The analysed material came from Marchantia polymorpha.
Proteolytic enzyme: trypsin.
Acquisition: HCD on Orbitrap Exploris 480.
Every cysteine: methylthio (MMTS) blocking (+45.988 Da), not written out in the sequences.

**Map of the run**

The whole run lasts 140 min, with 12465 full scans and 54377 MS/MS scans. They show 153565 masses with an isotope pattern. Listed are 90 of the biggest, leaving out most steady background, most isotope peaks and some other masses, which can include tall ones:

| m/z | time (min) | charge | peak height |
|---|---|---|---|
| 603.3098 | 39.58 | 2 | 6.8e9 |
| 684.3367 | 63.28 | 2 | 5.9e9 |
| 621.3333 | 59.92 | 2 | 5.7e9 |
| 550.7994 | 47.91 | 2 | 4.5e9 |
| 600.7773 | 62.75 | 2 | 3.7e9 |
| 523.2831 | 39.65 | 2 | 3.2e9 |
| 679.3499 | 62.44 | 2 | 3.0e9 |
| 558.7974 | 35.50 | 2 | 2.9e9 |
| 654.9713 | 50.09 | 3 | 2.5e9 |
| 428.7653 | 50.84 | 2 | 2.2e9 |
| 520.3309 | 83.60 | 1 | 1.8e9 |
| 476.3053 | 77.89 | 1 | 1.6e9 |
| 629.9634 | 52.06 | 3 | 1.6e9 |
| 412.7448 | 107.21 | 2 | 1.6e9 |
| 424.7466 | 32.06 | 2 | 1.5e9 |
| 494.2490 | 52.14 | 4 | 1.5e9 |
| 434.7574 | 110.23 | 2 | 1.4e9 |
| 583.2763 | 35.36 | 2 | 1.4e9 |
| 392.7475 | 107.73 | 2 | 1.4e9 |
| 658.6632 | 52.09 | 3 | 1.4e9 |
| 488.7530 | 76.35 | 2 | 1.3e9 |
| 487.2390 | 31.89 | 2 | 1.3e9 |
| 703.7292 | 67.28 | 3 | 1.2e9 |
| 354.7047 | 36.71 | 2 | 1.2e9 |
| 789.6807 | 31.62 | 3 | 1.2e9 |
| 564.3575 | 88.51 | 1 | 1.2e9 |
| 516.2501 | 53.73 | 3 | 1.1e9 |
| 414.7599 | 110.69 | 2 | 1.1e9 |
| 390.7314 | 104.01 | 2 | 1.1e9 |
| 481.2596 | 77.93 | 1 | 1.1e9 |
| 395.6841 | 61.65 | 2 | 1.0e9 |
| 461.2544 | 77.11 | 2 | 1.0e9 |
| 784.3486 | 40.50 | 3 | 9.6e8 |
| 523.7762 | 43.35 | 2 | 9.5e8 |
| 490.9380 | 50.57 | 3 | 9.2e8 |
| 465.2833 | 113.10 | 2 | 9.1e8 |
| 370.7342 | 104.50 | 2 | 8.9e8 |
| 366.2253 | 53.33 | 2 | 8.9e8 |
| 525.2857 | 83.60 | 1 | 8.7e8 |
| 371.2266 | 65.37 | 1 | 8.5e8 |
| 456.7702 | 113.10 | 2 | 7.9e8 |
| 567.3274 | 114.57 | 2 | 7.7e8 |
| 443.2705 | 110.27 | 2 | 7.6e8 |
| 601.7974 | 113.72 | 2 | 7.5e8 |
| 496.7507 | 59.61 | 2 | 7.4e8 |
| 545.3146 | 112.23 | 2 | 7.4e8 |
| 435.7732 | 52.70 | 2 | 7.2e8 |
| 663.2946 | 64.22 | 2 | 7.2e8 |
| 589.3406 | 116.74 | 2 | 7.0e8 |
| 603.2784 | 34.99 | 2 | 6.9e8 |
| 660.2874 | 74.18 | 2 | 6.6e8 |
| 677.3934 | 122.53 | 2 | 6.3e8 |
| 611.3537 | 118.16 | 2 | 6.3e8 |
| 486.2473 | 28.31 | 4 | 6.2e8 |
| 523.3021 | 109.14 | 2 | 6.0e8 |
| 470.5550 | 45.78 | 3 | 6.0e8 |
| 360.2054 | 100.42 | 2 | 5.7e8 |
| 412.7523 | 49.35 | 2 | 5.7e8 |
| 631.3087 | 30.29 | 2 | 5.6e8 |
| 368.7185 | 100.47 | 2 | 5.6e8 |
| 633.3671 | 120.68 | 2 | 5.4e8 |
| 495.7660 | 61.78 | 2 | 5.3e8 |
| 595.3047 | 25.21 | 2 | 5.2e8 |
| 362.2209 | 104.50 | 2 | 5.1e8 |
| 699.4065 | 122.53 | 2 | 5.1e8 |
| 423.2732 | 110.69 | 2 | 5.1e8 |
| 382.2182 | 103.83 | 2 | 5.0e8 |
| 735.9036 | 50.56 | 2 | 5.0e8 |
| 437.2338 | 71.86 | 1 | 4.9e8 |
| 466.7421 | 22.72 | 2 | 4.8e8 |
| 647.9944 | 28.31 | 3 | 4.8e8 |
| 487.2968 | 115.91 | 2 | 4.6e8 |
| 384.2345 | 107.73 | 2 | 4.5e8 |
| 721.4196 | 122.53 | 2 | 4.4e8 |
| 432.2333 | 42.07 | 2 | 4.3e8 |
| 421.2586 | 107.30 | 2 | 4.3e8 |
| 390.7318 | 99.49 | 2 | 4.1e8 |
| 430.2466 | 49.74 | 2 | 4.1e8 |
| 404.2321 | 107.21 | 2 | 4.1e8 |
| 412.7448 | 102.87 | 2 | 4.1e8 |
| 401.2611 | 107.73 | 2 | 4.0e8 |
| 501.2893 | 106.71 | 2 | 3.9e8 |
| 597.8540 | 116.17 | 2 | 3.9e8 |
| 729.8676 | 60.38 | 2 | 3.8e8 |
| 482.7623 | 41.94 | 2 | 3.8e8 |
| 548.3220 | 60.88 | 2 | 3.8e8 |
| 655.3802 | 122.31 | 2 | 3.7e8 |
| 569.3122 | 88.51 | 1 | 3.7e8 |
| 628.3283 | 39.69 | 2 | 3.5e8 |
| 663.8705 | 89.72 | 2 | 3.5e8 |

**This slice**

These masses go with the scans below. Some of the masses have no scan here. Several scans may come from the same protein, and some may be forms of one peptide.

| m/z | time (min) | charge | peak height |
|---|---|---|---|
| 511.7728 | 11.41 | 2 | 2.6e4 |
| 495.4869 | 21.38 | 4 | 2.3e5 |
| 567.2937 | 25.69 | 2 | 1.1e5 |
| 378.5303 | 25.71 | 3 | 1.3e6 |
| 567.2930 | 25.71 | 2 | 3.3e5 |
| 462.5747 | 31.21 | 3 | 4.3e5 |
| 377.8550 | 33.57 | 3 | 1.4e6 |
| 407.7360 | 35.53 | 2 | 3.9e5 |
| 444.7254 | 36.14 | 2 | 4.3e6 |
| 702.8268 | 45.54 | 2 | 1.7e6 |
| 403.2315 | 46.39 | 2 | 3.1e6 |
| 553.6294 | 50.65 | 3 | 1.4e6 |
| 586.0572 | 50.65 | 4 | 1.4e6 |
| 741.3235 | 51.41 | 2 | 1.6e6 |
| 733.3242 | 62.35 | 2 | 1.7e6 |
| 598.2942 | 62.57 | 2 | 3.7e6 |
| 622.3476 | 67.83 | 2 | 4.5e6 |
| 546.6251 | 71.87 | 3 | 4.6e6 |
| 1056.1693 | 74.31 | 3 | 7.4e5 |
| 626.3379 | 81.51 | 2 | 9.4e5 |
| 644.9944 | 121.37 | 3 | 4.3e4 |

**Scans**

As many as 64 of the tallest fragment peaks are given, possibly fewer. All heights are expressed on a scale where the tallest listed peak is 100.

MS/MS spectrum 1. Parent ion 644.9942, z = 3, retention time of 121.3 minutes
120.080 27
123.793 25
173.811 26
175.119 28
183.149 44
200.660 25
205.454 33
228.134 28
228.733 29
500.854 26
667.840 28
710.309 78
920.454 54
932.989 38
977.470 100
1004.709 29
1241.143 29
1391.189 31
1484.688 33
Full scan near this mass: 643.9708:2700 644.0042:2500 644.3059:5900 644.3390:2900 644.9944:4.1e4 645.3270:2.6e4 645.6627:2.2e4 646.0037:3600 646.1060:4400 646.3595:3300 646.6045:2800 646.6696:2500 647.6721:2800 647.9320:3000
Peak assignments: 175.12 is y(1) +R; 710.31 is y(5); 920.45 is y(7) +PL; 977.47 is y(8) +G; 667.84 is y(11)^2+ +FPL; 228.13 is b(3) +GGI; 120.08 is imm F
Peptide: GGIEEIFPLGPLNEYER (confidence 0.90)

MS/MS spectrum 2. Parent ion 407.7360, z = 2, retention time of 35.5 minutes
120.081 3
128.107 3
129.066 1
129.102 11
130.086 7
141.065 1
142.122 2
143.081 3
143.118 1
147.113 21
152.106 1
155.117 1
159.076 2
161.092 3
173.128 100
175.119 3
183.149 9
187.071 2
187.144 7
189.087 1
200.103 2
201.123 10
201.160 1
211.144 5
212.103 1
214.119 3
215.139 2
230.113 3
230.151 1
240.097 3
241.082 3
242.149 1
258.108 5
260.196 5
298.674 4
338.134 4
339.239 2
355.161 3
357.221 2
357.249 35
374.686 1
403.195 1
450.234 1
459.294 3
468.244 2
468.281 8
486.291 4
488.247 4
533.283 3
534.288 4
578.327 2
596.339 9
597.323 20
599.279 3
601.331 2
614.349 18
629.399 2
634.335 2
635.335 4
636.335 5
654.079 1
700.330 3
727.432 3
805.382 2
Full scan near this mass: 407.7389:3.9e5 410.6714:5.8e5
Peak assignments: 147.11 is y(1) +K; 260.20 is y(2) +I; 357.25 is y(3) +P; 486.29 is y(4) +E; 614.35 is y(5) +Q; 727.43 is y(6) +L; 201.12 is b(2) +SL; 129.10 is y(1)-18; 130.09 is y(1)-17; 339.24 is y(3)-18; 468.28 is y(4)-18; 596.34 is y(5)-18; 597.32 is y(5)-17; 298.67 is y(5)-18^2+; 173.13 is a(2); 183.15 is int PI-28; 211.14 is int PI; 230.11 is int QE-28; 240.10 is int QE-18; 242.15 is int LQ; 258.11 is int QE; 355.16 is int QEP; 468.24 is int LQEP
Peptide: SLQEPIK (confidence 0.99)

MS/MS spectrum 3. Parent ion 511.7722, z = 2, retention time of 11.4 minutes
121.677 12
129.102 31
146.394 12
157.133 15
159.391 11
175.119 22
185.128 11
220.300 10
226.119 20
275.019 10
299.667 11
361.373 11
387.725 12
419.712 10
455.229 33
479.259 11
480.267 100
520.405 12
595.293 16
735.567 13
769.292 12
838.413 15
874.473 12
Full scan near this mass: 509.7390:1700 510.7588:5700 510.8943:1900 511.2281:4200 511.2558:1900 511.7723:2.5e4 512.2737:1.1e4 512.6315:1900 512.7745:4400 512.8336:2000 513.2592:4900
Peak assignments: 175.12 is y(1) +R; 480.27 is y(4) +PAH; 595.29 is y(5) +D; 838.41 is y(7) +DK; 419.71 is y(7)^2+; 455.23 is y(8)^2+ +A; 185.13 is b(2) +LA; 157.13 is a(2)
Peptide: LADKDPAHR (confidence 0.99)

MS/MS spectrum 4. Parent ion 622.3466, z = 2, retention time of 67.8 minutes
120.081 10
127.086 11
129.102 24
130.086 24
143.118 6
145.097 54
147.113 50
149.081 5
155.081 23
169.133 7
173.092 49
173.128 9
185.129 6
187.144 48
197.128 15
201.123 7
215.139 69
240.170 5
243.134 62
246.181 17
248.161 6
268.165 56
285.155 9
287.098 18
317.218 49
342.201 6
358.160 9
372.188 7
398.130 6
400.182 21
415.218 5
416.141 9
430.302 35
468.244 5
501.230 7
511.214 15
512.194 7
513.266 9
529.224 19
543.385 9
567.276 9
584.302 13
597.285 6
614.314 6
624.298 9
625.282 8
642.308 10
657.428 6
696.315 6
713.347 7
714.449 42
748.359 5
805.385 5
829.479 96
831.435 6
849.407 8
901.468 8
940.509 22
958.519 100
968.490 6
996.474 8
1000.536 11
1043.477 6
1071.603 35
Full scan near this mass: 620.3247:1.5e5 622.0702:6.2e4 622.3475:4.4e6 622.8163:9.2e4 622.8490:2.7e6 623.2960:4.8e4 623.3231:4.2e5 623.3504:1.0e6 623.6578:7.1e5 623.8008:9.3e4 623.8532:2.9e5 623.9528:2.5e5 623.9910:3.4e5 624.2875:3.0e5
Peak assignments: 147.11 is y(1) +K; 246.18 is y(2) +V; 317.22 is y(3) +A; 430.30 is y(4) +I; 543.39 is y(5) +I; 657.43 is y(6) +N; 714.45 is y(7) +G; 829.48 is y(8) +D; 958.52 is y(9) +E; 1071.60 is y(10) +L; 173.09 is b(2) +AT; 415.22 is b(4) +LE; 129.10 is y(1)-18; 130.09 is y(1)-17; 940.51 is y(9)-18; 155.08 is b(2)-18; 268.17 is b(3)-18; 145.10 is a(2); 185.13 is int IA; 187.14 is int TL-28; 197.13 is int TL-18; 215.14 is int TL; 243.13 is int LE; 285.16 is int GNI; 287.10 is int DGN; 358.16 is int LED; 400.18 is int DGNI; 416.14 is int EDGN
Peptide: ATLEDGNIIAVK (confidence 0.99)

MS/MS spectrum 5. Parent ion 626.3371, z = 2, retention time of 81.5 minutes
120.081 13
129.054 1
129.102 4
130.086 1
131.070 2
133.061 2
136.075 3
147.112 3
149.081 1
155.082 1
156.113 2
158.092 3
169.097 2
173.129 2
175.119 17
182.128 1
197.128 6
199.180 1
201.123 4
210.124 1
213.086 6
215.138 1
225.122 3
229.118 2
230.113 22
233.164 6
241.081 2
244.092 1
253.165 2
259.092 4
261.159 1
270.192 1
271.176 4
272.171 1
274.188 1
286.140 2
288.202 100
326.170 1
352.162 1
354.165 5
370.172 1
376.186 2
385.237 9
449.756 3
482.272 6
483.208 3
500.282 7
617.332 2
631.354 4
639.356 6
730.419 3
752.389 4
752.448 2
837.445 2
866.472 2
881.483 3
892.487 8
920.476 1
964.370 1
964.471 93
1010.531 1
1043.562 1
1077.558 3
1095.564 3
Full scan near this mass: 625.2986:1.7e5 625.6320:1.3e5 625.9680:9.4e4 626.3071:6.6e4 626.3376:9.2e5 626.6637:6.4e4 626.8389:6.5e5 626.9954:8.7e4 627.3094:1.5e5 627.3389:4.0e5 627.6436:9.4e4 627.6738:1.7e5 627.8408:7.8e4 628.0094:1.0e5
Peak assignments: 175.12 is y(1) +R; 288.20 is y(2) +L; 500.28 is y(4) +PD; 385.24 is y(6)^2+ +IR; 449.76 is y(7)^2+ +E; 225.12 is b(2) +[Gln->pyro-Glu]-QL; 354.17 is b(3) +E; 483.21 is b(4) +E; 752.39 is b(6) +IR; 964.47 is b(8) +PD; 1077.56 is b(9) +L; 158.09 is y(1)-17; 270.19 is y(2)-18; 271.18 is y(2)-17; 482.27 is y(4)-18; 639.36 is y(5)-17; 881.48 is y(7)-17; 1010.53 is y(8)-17; 197.13 is a(2); 326.17 is a(3); 617.33 is prec-18^2+; 201.12 is int DL-28; 213.09 is int PD; 229.12 is int DL; 241.08 is int EE-18; 259.09 is int EE
Peptide: [Gln->pyro-Glu]-QLEEIRPDLR (confidence 0.99)

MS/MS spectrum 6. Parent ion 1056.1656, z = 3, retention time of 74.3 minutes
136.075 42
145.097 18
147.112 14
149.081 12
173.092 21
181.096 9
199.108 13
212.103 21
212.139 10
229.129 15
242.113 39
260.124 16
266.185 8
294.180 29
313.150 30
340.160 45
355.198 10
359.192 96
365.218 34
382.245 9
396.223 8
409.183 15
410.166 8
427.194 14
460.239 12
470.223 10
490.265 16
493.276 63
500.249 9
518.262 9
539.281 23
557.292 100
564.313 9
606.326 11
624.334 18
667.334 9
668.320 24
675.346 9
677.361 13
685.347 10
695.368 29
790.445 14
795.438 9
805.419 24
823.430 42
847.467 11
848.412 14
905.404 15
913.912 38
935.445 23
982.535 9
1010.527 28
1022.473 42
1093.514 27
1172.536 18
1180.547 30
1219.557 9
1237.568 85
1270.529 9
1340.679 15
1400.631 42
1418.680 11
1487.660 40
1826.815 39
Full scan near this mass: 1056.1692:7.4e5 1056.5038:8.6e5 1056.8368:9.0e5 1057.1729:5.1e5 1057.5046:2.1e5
Peak assignments: 147.11 is y(1) +K; 359.19 is y(3) +PD; 460.24 is y(4) +T; 557.29 is y(5) +P; 685.35 is y(6) +Q; 848.41 is y(7) +Y; 935.45 is y(8) +S; 1022.47 is y(9) +S; 1093.51 is y(10) +A; 1180.55 is y(11) +S; 1237.57 is y(12) +G; 1400.63 is y(13) +Y; 1487.66 is y(14) +S; 1826.82 is y(17) +PNQ; 913.91 is y(17)^2+; 1172.54 is y(22)^2+; 1418.68 is y(27)^2+; 173.09 is b(2) +TA; 260.12 is b(3) +S; 624.33 is b(7); 695.37 is b(8) +A; 823.43 is b(9) +Q; 1340.68 is b(14); 539.28 is y(5)-18; 667.33 is y(6)-18; 668.32 is y(6)-17; 1219.56 is y(12)-18; 905.40 is y(17)-17^2+; 242.11 is b(3)-18; 313.15 is b(4)-18; 606.33 is b(7)-18; 677.36 is b(8)-18; 805.42 is b(9)-18; 145.10 is a(2); 795.44 is a(9); 181.10 is int PT-18; 199.11 is int PT; 212.10 is int PN; 294.18 is int PPV; 340.16 is int PNQ; 355.20 is int PTVG; 365.22 is int APPV; 396.22 is int PVAQ; 427.19 is int PNQS; 493.28 is int PPVAQ; 518.26 is int PTVGY; 136.08 is imm Y
Peptide: TASAPPVAQPTVGYPNQSYGSASSYQPTPDK (confidence 0.99)

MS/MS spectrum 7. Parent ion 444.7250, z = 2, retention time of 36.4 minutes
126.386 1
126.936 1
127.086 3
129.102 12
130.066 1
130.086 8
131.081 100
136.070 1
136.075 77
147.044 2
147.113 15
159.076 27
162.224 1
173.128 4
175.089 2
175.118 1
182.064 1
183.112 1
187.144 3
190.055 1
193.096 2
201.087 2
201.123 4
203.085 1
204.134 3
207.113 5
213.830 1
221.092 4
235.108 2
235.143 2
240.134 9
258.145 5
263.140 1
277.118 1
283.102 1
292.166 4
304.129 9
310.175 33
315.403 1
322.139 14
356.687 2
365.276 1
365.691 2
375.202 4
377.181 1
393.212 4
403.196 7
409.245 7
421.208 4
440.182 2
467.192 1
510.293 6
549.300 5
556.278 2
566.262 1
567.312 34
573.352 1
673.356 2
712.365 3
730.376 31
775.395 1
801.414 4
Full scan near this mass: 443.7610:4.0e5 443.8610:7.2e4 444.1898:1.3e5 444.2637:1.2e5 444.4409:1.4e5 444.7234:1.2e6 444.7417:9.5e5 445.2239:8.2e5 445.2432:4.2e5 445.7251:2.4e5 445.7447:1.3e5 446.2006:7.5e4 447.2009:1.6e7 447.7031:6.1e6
Peak assignments: 147.11 is y(1) +K; 310.18 is y(2) +Y; 409.25 is y(3) +V; 510.29 is y(4) +T; 567.31 is y(5) +G; 730.38 is y(6) +Y; 365.69 is y(6)^2+; 801.41 is y(7) +A; 159.08 is b(2) +SA; 322.14 is b(3) +Y; 129.10 is y(1)-18; 130.09 is y(1)-17; 292.17 is y(2)-18; 549.30 is y(5)-18; 712.37 is y(6)-18; 356.69 is y(6)-18^2+; 304.13 is b(3)-18; 131.08 is a(2); 173.13 is int TV-28; 183.11 is int TV-18; 193.10 is int YG-28; 201.12 is int TV; 207.11 is int AY-28; 221.09 is int YG; 235.11 is int AY; 235.14 is int VY-28; 240.13 is int GTV-18; 258.15 is int GTV; 263.14 is int VY; 421.21 is int YGTV; 136.08 is imm Y
Peptide: SAYGTVYK (confidence 0.99)

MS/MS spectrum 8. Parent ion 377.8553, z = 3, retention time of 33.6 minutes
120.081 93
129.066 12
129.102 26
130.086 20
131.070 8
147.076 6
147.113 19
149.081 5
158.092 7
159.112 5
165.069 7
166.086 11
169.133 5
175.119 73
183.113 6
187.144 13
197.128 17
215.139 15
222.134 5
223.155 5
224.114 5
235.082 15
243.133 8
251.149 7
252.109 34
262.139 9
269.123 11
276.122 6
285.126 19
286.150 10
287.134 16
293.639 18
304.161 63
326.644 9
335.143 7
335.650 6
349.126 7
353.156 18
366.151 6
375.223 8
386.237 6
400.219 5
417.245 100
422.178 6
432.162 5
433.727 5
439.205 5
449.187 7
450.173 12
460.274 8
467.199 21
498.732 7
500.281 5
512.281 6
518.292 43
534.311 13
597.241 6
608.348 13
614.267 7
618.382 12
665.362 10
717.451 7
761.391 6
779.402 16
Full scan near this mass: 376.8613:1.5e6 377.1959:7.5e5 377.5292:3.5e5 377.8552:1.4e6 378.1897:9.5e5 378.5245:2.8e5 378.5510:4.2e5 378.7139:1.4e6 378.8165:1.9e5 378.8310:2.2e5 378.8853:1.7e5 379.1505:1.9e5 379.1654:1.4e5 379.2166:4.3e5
Peak assignments: 175.12 is y(1) +R; 304.16 is y(2) +E; 417.25 is y(3) +I; 518.29 is y(4) +T; 665.36 is y(5) +F; 779.40 is y(6) +N; 353.16 is b(3) +TNH; 467.20 is b(4) +N; 614.27 is b(5) +F; 158.09 is y(1)-17; 286.15 is y(2)-18; 287.13 is y(2)-17; 400.22 is y(3)-17; 500.28 is y(4)-18; 761.39 is y(6)-18; 335.14 is b(3)-18; 449.19 is b(4)-18; 450.17 is b(4)-17; 597.24 is b(5)-17; 439.21 is a(4); 187.14 is int TI-28; 197.13 is int TI-18; 215.14 is int TI; 224.11 is int NH-28; 243.13 is int IE; 252.11 is int NH; 366.15 is int NHN; 120.08 is imm F
Peptide: TNHNFTIER (confidence 0.99)

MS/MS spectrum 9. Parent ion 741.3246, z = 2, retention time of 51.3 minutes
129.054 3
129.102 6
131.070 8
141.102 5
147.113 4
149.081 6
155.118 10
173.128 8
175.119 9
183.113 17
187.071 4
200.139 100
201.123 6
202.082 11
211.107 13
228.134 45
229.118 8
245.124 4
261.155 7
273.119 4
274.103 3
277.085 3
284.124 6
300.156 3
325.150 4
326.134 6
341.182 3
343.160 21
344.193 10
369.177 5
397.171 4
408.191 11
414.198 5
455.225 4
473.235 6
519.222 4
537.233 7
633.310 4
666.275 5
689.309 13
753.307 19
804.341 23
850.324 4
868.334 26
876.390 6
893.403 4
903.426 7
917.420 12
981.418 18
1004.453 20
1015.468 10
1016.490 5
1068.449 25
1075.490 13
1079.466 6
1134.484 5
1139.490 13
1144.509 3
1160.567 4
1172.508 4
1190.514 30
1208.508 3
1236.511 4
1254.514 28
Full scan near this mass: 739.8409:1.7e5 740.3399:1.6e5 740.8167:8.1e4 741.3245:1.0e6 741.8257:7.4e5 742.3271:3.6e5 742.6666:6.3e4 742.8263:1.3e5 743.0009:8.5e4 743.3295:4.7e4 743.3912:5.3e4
Peak assignments: 147.11 is y(1) +K; 261.16 is y(3) +GG; 408.19 is y(4) +M[Oxidation]; 537.23 is y(5) +E; 666.28 is y(6) +E; 753.31 is y(7) +S; 868.33 is y(8) +D; 981.42 is y(9) +L; 1068.45 is y(10) +S; 1139.49 is y(11) +A; 1254.51 is y(12) +D; 228.13 is b(2) +NL; 343.16 is b(3) +D; 414.20 is b(4) +A; 129.10 is y(1)-18; 344.19 is y(4)-64; 473.24 is y(5)-64; 519.22 is y(5)-18; 689.31 is y(7)-64; 804.34 is y(8)-64; 850.32 is y(8)-18; 917.42 is y(9)-64; 1004.45 is y(10)-64; 1075.49 is y(11)-64; 1190.51 is y(12)-64; 1236.51 is y(12)-18; 211.11 is b(2)-17; 325.15 is b(3)-18; 326.13 is b(3)-17; 397.17 is b(4)-17; 200.14 is a(2); 173.13 is int SL-28; 183.11 is int SL-18; 187.07 is int DA; 201.12 is int SL; 229.12 is int LD; 274.10 is int DAS; 277.09 is int EM[Oxidation]; 300.16 is int LDA
Peptide: NLDASLDSEEM[Oxidation]GGK (confidence 0.99)

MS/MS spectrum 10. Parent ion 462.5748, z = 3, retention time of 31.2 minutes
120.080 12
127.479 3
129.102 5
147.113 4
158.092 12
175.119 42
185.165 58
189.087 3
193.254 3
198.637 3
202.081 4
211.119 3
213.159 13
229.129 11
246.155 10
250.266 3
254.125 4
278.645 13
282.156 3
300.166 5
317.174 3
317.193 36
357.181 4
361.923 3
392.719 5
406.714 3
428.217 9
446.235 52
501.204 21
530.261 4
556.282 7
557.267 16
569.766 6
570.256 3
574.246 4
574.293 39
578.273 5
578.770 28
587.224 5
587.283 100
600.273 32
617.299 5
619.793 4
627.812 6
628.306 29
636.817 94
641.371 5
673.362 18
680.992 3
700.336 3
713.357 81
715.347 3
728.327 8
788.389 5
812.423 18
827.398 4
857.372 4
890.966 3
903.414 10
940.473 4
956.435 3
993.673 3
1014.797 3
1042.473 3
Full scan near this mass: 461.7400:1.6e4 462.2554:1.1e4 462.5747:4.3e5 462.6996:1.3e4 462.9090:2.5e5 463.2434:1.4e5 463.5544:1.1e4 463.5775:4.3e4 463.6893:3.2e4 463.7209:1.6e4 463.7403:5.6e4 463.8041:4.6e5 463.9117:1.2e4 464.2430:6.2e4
Peak assignments: 175.12 is y(1) +R; 246.16 is y(2) +A; 317.19 is y(3) +A; 446.24 is y(4) +E; 574.29 is y(5) +Q; 673.36 is y(6) +V; 788.39 is y(7) +D; 903.41 is y(8) +D; 530.26 is y(9)^2+ +R; 587.28 is y(10)^2+ +N; 636.82 is y(11)^2+ +V; 213.16 is b(2) +IV; 713.36 is b(6); 357.18 is b(6)^2+; 812.42 is b(7) +V; 406.71 is b(7)^2+; 158.09 is y(1)-17; 229.13 is y(2)-17; 300.17 is y(3)-17; 556.28 is y(5)-18; 557.27 is y(5)-17; 278.65 is y(5)-18^2+; 578.27 is y(10)-18^2+; 578.77 is y(10)-17^2+; 627.81 is y(11)-18^2+; 628.31 is y(11)-17^2+; 185.17 is a(2); 501.20 is int NRDD
Peptide: IVNRDDVQEAAR (confidence 0.99)

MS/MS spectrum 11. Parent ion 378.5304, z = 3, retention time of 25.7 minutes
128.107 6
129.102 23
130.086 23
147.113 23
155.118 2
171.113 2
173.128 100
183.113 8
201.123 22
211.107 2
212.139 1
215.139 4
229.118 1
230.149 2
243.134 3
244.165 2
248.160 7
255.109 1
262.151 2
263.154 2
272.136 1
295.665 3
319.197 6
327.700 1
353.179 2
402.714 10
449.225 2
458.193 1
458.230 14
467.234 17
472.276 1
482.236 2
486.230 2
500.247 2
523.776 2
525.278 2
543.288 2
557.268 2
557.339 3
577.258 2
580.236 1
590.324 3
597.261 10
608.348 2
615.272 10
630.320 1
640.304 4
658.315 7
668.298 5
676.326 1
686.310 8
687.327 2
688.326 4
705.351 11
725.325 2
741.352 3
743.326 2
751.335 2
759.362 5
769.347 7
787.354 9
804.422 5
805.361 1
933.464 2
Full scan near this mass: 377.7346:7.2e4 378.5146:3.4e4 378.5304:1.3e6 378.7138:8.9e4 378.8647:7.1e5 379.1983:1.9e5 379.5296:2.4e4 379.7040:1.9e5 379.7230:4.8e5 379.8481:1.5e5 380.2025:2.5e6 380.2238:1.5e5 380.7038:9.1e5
Peak assignments: 147.11 is y(1) +K; 248.16 is y(2) +T; 319.20 is y(3) +A; 590.32 is y(5) +RD; 295.67 is y(5)^2+; 705.35 is y(6) +D; 353.18 is y(6)^2+; 804.42 is y(7) +V; 402.71 is y(7)^2+; 933.46 is y(8) +E; 467.23 is y(8)^2+; 523.78 is y(9)^2+ +L; 201.12 is b(2) +SL; 129.10 is y(1)-18; 130.09 is y(1)-17; 230.15 is y(2)-18; 688.33 is y(6)-17; 458.23 is y(8)-18^2+; 183.11 is b(2)-18; 173.13 is a(2); 211.11 is int EV-18; 215.14 is int LE-28; 229.12 is int EV; 243.13 is int LE; 272.14 is int DR; 486.23 is int VDRD; 500.25 is int EVDR
Peptide: SLEVDRDATK (confidence 0.99)

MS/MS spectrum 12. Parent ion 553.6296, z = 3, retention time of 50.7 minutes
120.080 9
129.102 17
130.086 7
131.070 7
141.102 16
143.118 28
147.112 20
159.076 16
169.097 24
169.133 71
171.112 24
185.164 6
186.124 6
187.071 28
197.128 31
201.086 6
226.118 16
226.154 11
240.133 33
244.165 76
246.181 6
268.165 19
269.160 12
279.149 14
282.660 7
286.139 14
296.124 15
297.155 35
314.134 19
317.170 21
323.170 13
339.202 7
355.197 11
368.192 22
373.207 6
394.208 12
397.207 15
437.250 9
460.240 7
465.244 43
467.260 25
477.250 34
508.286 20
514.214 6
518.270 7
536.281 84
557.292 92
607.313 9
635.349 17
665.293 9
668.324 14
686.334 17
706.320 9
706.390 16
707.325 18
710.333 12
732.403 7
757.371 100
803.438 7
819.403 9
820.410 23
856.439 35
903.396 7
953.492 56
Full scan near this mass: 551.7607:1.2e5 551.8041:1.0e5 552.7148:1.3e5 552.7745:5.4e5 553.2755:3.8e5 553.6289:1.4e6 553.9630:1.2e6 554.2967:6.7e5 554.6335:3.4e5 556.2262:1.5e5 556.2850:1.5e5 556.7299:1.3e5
Peak assignments: 147.11 is y(1) +K; 244.17 is y(2) +P; 373.21 is y(3) +E; 460.24 is y(4) +S; 557.29 is y(5) +P; 279.15 is y(5)^2+; 686.33 is y(6) +E; 757.37 is y(7) +A; 856.44 is y(8) +V; 953.49 is y(9) +P; 477.25 is y(9)^2+; 171.11 is b(2) +VA; 268.17 is b(3) +P; 339.20 is b(4) +A; 467.26 is b(6) +AG; 635.35 is b(8) +PA; 706.39 is b(9) +A; 803.44 is b(10) +P; 129.10 is y(1)-18; 130.09 is y(1)-17; 226.15 is y(2)-18; 355.20 is y(3)-18; 668.32 is y(6)-18; 143.12 is a(2); 141.10 is int AP-28; 169.10 is int AP; 169.13 is int PV-28; 197.13 is int PV; 201.09 is int AE; 226.12 is int AGP; 240.13 is int APA; 296.12 is int EPS-18; 297.16 is int PAAG; 314.13 is int EPS; 394.21 is int PAAGP; 397.21 is int PVAE; 465.24 is int PAAGPA
Peptide: VAPAAGPAAPVAEPSEPK (confidence 0.99)

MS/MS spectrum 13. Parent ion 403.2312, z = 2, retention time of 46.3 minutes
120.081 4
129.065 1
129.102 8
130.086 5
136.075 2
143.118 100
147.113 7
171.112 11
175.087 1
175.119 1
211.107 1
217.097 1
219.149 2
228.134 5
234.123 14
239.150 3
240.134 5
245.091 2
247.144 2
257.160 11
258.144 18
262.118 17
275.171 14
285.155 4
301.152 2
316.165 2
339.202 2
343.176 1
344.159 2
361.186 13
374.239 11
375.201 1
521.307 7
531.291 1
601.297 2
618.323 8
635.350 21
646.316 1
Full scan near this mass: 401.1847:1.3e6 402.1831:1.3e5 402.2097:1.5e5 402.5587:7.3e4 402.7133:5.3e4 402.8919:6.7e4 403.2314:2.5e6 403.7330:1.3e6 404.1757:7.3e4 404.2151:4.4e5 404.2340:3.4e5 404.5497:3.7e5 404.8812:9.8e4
Peak assignments: 147.11 is y(1) +K; 275.17 is y(2) +Q; 374.24 is y(3) +V; 521.31 is y(4) +F; 635.35 is y(5) +N; 171.11 is b(2) +GI; 285.16 is b(3) +N; 531.29 is b(5) +FV; 129.10 is y(1)-18; 130.09 is y(1)-17; 258.14 is y(2)-17; 618.32 is y(5)-17; 143.12 is a(2); 257.16 is a(3); 219.15 is int FV-28; 228.13 is int IN; 234.12 is int NF-28; 247.14 is int FV; 262.12 is int NF; 361.19 is int NFV; 375.20 is int INF; 120.08 is imm F
Peptide: GINFVQK (confidence 0.99)

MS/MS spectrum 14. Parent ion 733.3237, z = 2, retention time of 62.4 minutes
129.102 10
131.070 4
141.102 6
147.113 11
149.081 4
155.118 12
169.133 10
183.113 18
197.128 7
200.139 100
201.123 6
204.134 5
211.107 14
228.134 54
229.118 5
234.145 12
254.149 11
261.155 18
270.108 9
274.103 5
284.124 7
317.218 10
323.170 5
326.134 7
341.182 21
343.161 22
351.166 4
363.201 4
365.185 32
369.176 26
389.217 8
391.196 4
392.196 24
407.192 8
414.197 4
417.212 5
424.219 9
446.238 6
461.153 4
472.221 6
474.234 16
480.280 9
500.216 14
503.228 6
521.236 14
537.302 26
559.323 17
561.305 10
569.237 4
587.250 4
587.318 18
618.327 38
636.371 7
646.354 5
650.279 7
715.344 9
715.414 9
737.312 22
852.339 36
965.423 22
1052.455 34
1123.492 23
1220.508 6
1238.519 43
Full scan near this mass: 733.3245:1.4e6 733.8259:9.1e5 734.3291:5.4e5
Compared with scan 9, this peptide measures about 16.00 Da lighter. Shared peaks include that scan's b(2), b(3), b(4), y(1) and y(3). Shifted by that mass: scan 9's y(4) to 392.20, y(5) to 521.24, y(6) to 650.28, y(7) to 737.31, y(8) to 852.34.
Peak assignments: 147.11 is y(1) +K; 204.13 is y(2) +G; 261.16 is y(3) +G; 392.20 is y(4) +M; 521.24 is y(5) +E; 650.28 is y(6) +E; 737.31 is y(7) +S; 852.34 is y(8) +D; 965.42 is y(9) +L; 1052.46 is y(10) +S; 1123.49 is y(11) +A; 1238.52 is y(12) +D; 228.13 is b(2) +NL; 343.16 is b(3) +D; 414.20 is b(4) +A; 129.10 is y(1)-18; 503.23 is y(5)-18; 1220.51 is y(12)-18; 211.11 is b(2)-17; 326.13 is b(3)-17; 200.14 is a(2); 183.11 is int SL-18; 201.12 is int SL; 229.12 is int LD; 274.10 is int DAS; 461.15 is int DSEE
Peptide: NLDASLDSEEMGGK (confidence 0.99)

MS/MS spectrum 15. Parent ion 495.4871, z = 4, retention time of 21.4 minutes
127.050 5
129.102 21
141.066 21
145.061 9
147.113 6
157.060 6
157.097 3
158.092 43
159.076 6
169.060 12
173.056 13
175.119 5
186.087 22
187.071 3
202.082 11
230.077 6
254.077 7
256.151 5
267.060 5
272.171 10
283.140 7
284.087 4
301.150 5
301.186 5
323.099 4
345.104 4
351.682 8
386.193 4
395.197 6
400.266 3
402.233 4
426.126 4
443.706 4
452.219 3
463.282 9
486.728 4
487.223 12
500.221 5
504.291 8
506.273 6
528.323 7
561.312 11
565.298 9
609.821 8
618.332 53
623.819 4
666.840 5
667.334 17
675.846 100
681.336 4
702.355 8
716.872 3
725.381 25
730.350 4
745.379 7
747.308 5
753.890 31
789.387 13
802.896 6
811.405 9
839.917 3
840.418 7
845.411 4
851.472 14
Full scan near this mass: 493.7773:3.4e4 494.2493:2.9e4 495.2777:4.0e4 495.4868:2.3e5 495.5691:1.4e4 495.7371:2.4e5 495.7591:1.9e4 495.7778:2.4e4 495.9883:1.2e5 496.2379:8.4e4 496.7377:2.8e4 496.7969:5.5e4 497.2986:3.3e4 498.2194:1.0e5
Peak assignments: none
Peptide: unassigned

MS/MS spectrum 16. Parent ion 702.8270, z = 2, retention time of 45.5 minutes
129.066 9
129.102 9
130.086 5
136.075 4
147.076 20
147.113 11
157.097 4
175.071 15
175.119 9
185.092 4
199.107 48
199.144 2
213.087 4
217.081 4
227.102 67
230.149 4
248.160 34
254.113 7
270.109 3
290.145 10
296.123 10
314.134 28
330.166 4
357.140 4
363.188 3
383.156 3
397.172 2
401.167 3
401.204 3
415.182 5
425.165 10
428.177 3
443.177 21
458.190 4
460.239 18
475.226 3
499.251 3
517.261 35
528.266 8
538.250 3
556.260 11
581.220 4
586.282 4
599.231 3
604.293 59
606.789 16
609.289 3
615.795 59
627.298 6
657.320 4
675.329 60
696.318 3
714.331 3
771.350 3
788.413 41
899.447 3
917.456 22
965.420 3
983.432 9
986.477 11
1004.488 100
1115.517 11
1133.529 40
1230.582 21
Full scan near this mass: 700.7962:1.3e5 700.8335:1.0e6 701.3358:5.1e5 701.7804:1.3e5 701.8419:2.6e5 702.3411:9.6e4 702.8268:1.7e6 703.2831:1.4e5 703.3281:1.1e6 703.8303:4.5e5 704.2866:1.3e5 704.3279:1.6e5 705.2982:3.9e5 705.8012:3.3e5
Peak assignments: 147.11 is y(1) +K; 248.16 is y(2) +T; 363.19 is y(3) +D; 460.24 is y(4) +P; 517.26 is y(5) +G; 604.29 is y(6) +S; 675.33 is y(7) +A; 788.41 is y(8) +L; 917.46 is y(9) +E; 1004.49 is y(10) +S; 1133.53 is y(11) +E; 1230.58 is y(12) +P; 615.80 is y(12)^2+; 175.07 is b(2) +SS; 401.17 is b(4) +PE; 129.10 is y(1)-18; 130.09 is y(1)-17; 230.15 is y(2)-18; 499.25 is y(5)-18; 586.28 is y(6)-18; 657.32 is y(7)-18; 899.45 is y(9)-18; 986.48 is y(10)-18; 1115.52 is y(11)-18; 606.79 is y(12)-18^2+; 254.11 is b(3)-18; 383.16 is b(4)-18; 599.23 is b(6)-18; 147.08 is a(2); 157.10 is int SP-28; 185.09 is int SP; 199.11 is int PE-28; 213.09 is int PD; 217.08 is int ES; 227.10 is int PE; 270.11 is int GPD; 296.12 is int SPE-18; 314.13 is int SPE; 330.17 is int SEL; 357.14 is int SGPD; 401.20 is int SELA; 443.18 is int PESE; 556.26 is int PESEL; 627.30 is int PESELA
Peptide: SSPESELASGPDTK (confidence 0.99)

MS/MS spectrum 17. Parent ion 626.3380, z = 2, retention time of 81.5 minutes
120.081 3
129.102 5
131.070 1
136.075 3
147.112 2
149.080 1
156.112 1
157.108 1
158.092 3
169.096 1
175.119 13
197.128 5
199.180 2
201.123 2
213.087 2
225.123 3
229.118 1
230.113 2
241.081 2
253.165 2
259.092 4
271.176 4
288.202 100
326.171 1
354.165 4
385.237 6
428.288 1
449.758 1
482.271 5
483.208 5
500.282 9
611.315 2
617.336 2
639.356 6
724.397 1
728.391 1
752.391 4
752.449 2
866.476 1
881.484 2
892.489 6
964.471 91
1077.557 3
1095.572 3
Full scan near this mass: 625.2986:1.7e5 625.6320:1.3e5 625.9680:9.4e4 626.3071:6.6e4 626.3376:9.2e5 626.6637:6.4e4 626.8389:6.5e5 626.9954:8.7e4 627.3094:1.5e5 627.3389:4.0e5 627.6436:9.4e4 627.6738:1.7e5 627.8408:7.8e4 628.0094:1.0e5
Same precursor as scan 5 and at about the same time. Recurring here: scan 5's b(6), b(8), b(9), y(1), y(2), y(4), y(6)^2+ and y(7)^2+.
Peak assignments: 175.12 is y(1) +R; 288.20 is y(2) +L; 500.28 is y(4) +PD; 385.24 is y(6)^2+ +IR; 449.76 is y(7)^2+ +E; 225.12 is b(2) +[Gln->pyro-Glu]-QL; 354.17 is b(3) +E; 483.21 is b(4) +E; 752.39 is b(6) +IR; 964.47 is b(8) +PD; 1077.56 is b(9) +L; 157.11 is y(1)-18; 158.09 is y(1)-17; 271.18 is y(2)-17; 482.27 is y(4)-18; 639.36 is y(5)-17; 881.48 is y(7)-17; 197.13 is a(2); 326.17 is a(3); 724.40 is a(6); 617.34 is prec-18^2+; 201.12 is int DL-28; 213.09 is int PD; 229.12 is int DL; 241.08 is int EE-18; 259.09 is int EE
Peptide: [Gln->pyro-Glu]-QLEEIRPDLR (confidence 0.99)

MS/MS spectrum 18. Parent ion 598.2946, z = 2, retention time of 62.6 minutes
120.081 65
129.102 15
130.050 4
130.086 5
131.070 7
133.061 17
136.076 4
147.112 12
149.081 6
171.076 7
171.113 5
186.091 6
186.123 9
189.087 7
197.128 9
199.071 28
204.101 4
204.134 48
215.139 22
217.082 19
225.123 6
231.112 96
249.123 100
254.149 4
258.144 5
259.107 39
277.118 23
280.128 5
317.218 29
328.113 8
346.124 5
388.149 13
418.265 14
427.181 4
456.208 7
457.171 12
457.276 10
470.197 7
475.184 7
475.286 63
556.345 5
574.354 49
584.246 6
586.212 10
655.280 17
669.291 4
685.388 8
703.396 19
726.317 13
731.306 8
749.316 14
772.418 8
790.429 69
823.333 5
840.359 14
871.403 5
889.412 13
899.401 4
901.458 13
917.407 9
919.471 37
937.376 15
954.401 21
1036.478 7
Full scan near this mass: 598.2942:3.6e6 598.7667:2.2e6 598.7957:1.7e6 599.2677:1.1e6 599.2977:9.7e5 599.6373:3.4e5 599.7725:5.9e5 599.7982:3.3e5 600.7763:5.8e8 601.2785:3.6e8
Peak assignments: 147.11 is y(1) +K; 204.13 is y(2) +G; 317.22 is y(3) +L; 418.27 is y(4) +T; 475.29 is y(5) +G; 574.35 is y(6) +V; 703.40 is y(7) +E; 790.43 is y(8) +S; 919.47 is y(9) +E; 277.12 is b(2) +EF; 129.10 is y(1)-18; 130.09 is y(1)-17; 186.12 is y(2)-18; 457.28 is y(5)-18; 556.35 is y(6)-18; 685.39 is y(7)-18; 772.42 is y(8)-18; 901.46 is y(9)-18; 259.11 is b(2)-18; 388.15 is b(3)-18; 475.18 is b(4)-18; 249.12 is a(2); 171.11 is int LG; 189.09 is int ES-28; 197.13 is int TL-18; 199.07 is int ES-18; 215.14 is int TL; 217.08 is int ES; 258.14 is int VGT; 328.11 is int ESE-18; 346.12 is int ESE; 120.08 is imm F
Peptide: EFESEVGTLGK (confidence 0.99)

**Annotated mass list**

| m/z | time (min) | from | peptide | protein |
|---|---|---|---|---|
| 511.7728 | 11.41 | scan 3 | LADKDPAHR | RRM domain-containing protein (A0A176VI22) |
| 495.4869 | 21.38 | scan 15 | not assigned | - |
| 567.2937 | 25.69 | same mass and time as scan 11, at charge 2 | SLEVDRDATK | HslU--HslV peptidase (A0AAF6BSM5) |
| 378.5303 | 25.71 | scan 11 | SLEVDRDATK | HslU--HslV peptidase (A0AAF6BSM5) |
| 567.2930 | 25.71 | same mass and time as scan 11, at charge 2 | SLEVDRDATK | HslU--HslV peptidase (A0AAF6BSM5) |
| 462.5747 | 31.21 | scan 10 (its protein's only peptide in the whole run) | IVNRDDVQEAAR | Glucose-1-phosphate adenylyltransferase (A0A176VY49) (rests on one peptide) |
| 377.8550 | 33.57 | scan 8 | TNHNFTIER | HslU--HslV peptidase (A0AAF6BSM5) |
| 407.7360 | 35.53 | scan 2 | SLQEPIK | RRM domain-containing protein (A0A176VI22) |
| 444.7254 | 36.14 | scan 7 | SAYGTVYK | Protein kinase domain-containing protein (A0AAF6BXX8) |
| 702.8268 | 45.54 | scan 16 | SSPESELASGPDTK | Protein kinase domain-containing protein (A0AAF6BXX8) |
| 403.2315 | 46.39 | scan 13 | GINFVQK | Malate dehydrogenase (A0A176WH29) |
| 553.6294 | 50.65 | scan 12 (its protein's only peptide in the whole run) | VAPAAGPAAPVAEPSEPK | Uncharacterized protein (A0A176WJS4) (rests on one peptide) |
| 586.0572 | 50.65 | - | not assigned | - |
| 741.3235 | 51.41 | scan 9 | NLDASLDSEEM[Oxidation]GGK | Protein kinase domain-containing protein (A0AAF6BXX8) |
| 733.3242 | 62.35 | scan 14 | NLDASLDSEEMGGK | Protein kinase domain-containing protein (A0AAF6BXX8) |
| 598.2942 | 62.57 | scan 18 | EFESEVGTLGK | Protein kinase domain-containing protein (A0AAF6BXX8) |
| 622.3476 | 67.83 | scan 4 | ATLEDGNIIAVK | Protein kinase domain-containing protein (A0AAF6BXX8) |
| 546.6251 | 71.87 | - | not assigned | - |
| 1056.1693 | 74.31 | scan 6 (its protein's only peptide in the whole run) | TASAPPVAQPTVGYPNQSYGSASSYQPTPDK | Vta1/callose synthase N-terminal domain-containing protein (A0A176VHN6) (rests on one peptide) |
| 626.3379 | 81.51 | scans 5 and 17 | [Gln->pyro-Glu]-QLEEIRPDLR | Protein kinase domain-containing protein (A0AAF6BXX8) |
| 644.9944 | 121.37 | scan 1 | GGIEEIFPLGPLNEYER | Malate dehydrogenase (A0A176WH29) |

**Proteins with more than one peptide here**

- Scans 1 and 13: 2 peptides of Malate dehydrogenase (AXG93_3384s1160, A0A176WH29). These scans cover residues 311-327 and 344-350 of its 353 residues.
- Scans 2 and 3: 2 peptides of RRM domain-containing protein (AXG93_17s1010, A0A176VI22). These scans cover residues 196-204 and 352-358 of its 620 residues.
- Scans 4, 5, 7, 9, 14, 16, 17 and 18: 6 peptides of Protein kinase domain-containing protein (Mp_7g09940, A0AAF6BXX8). These scans cover residues 537-550, 576-595, 607-617 and 838-861 of its 862 residues.
- Scans 8 and 11: 2 peptides of HslU--HslV peptidase (Mp_6g16250, A0AAF6BSM5). These scans cover residues 218-226 and 234-243 of its 261 residues.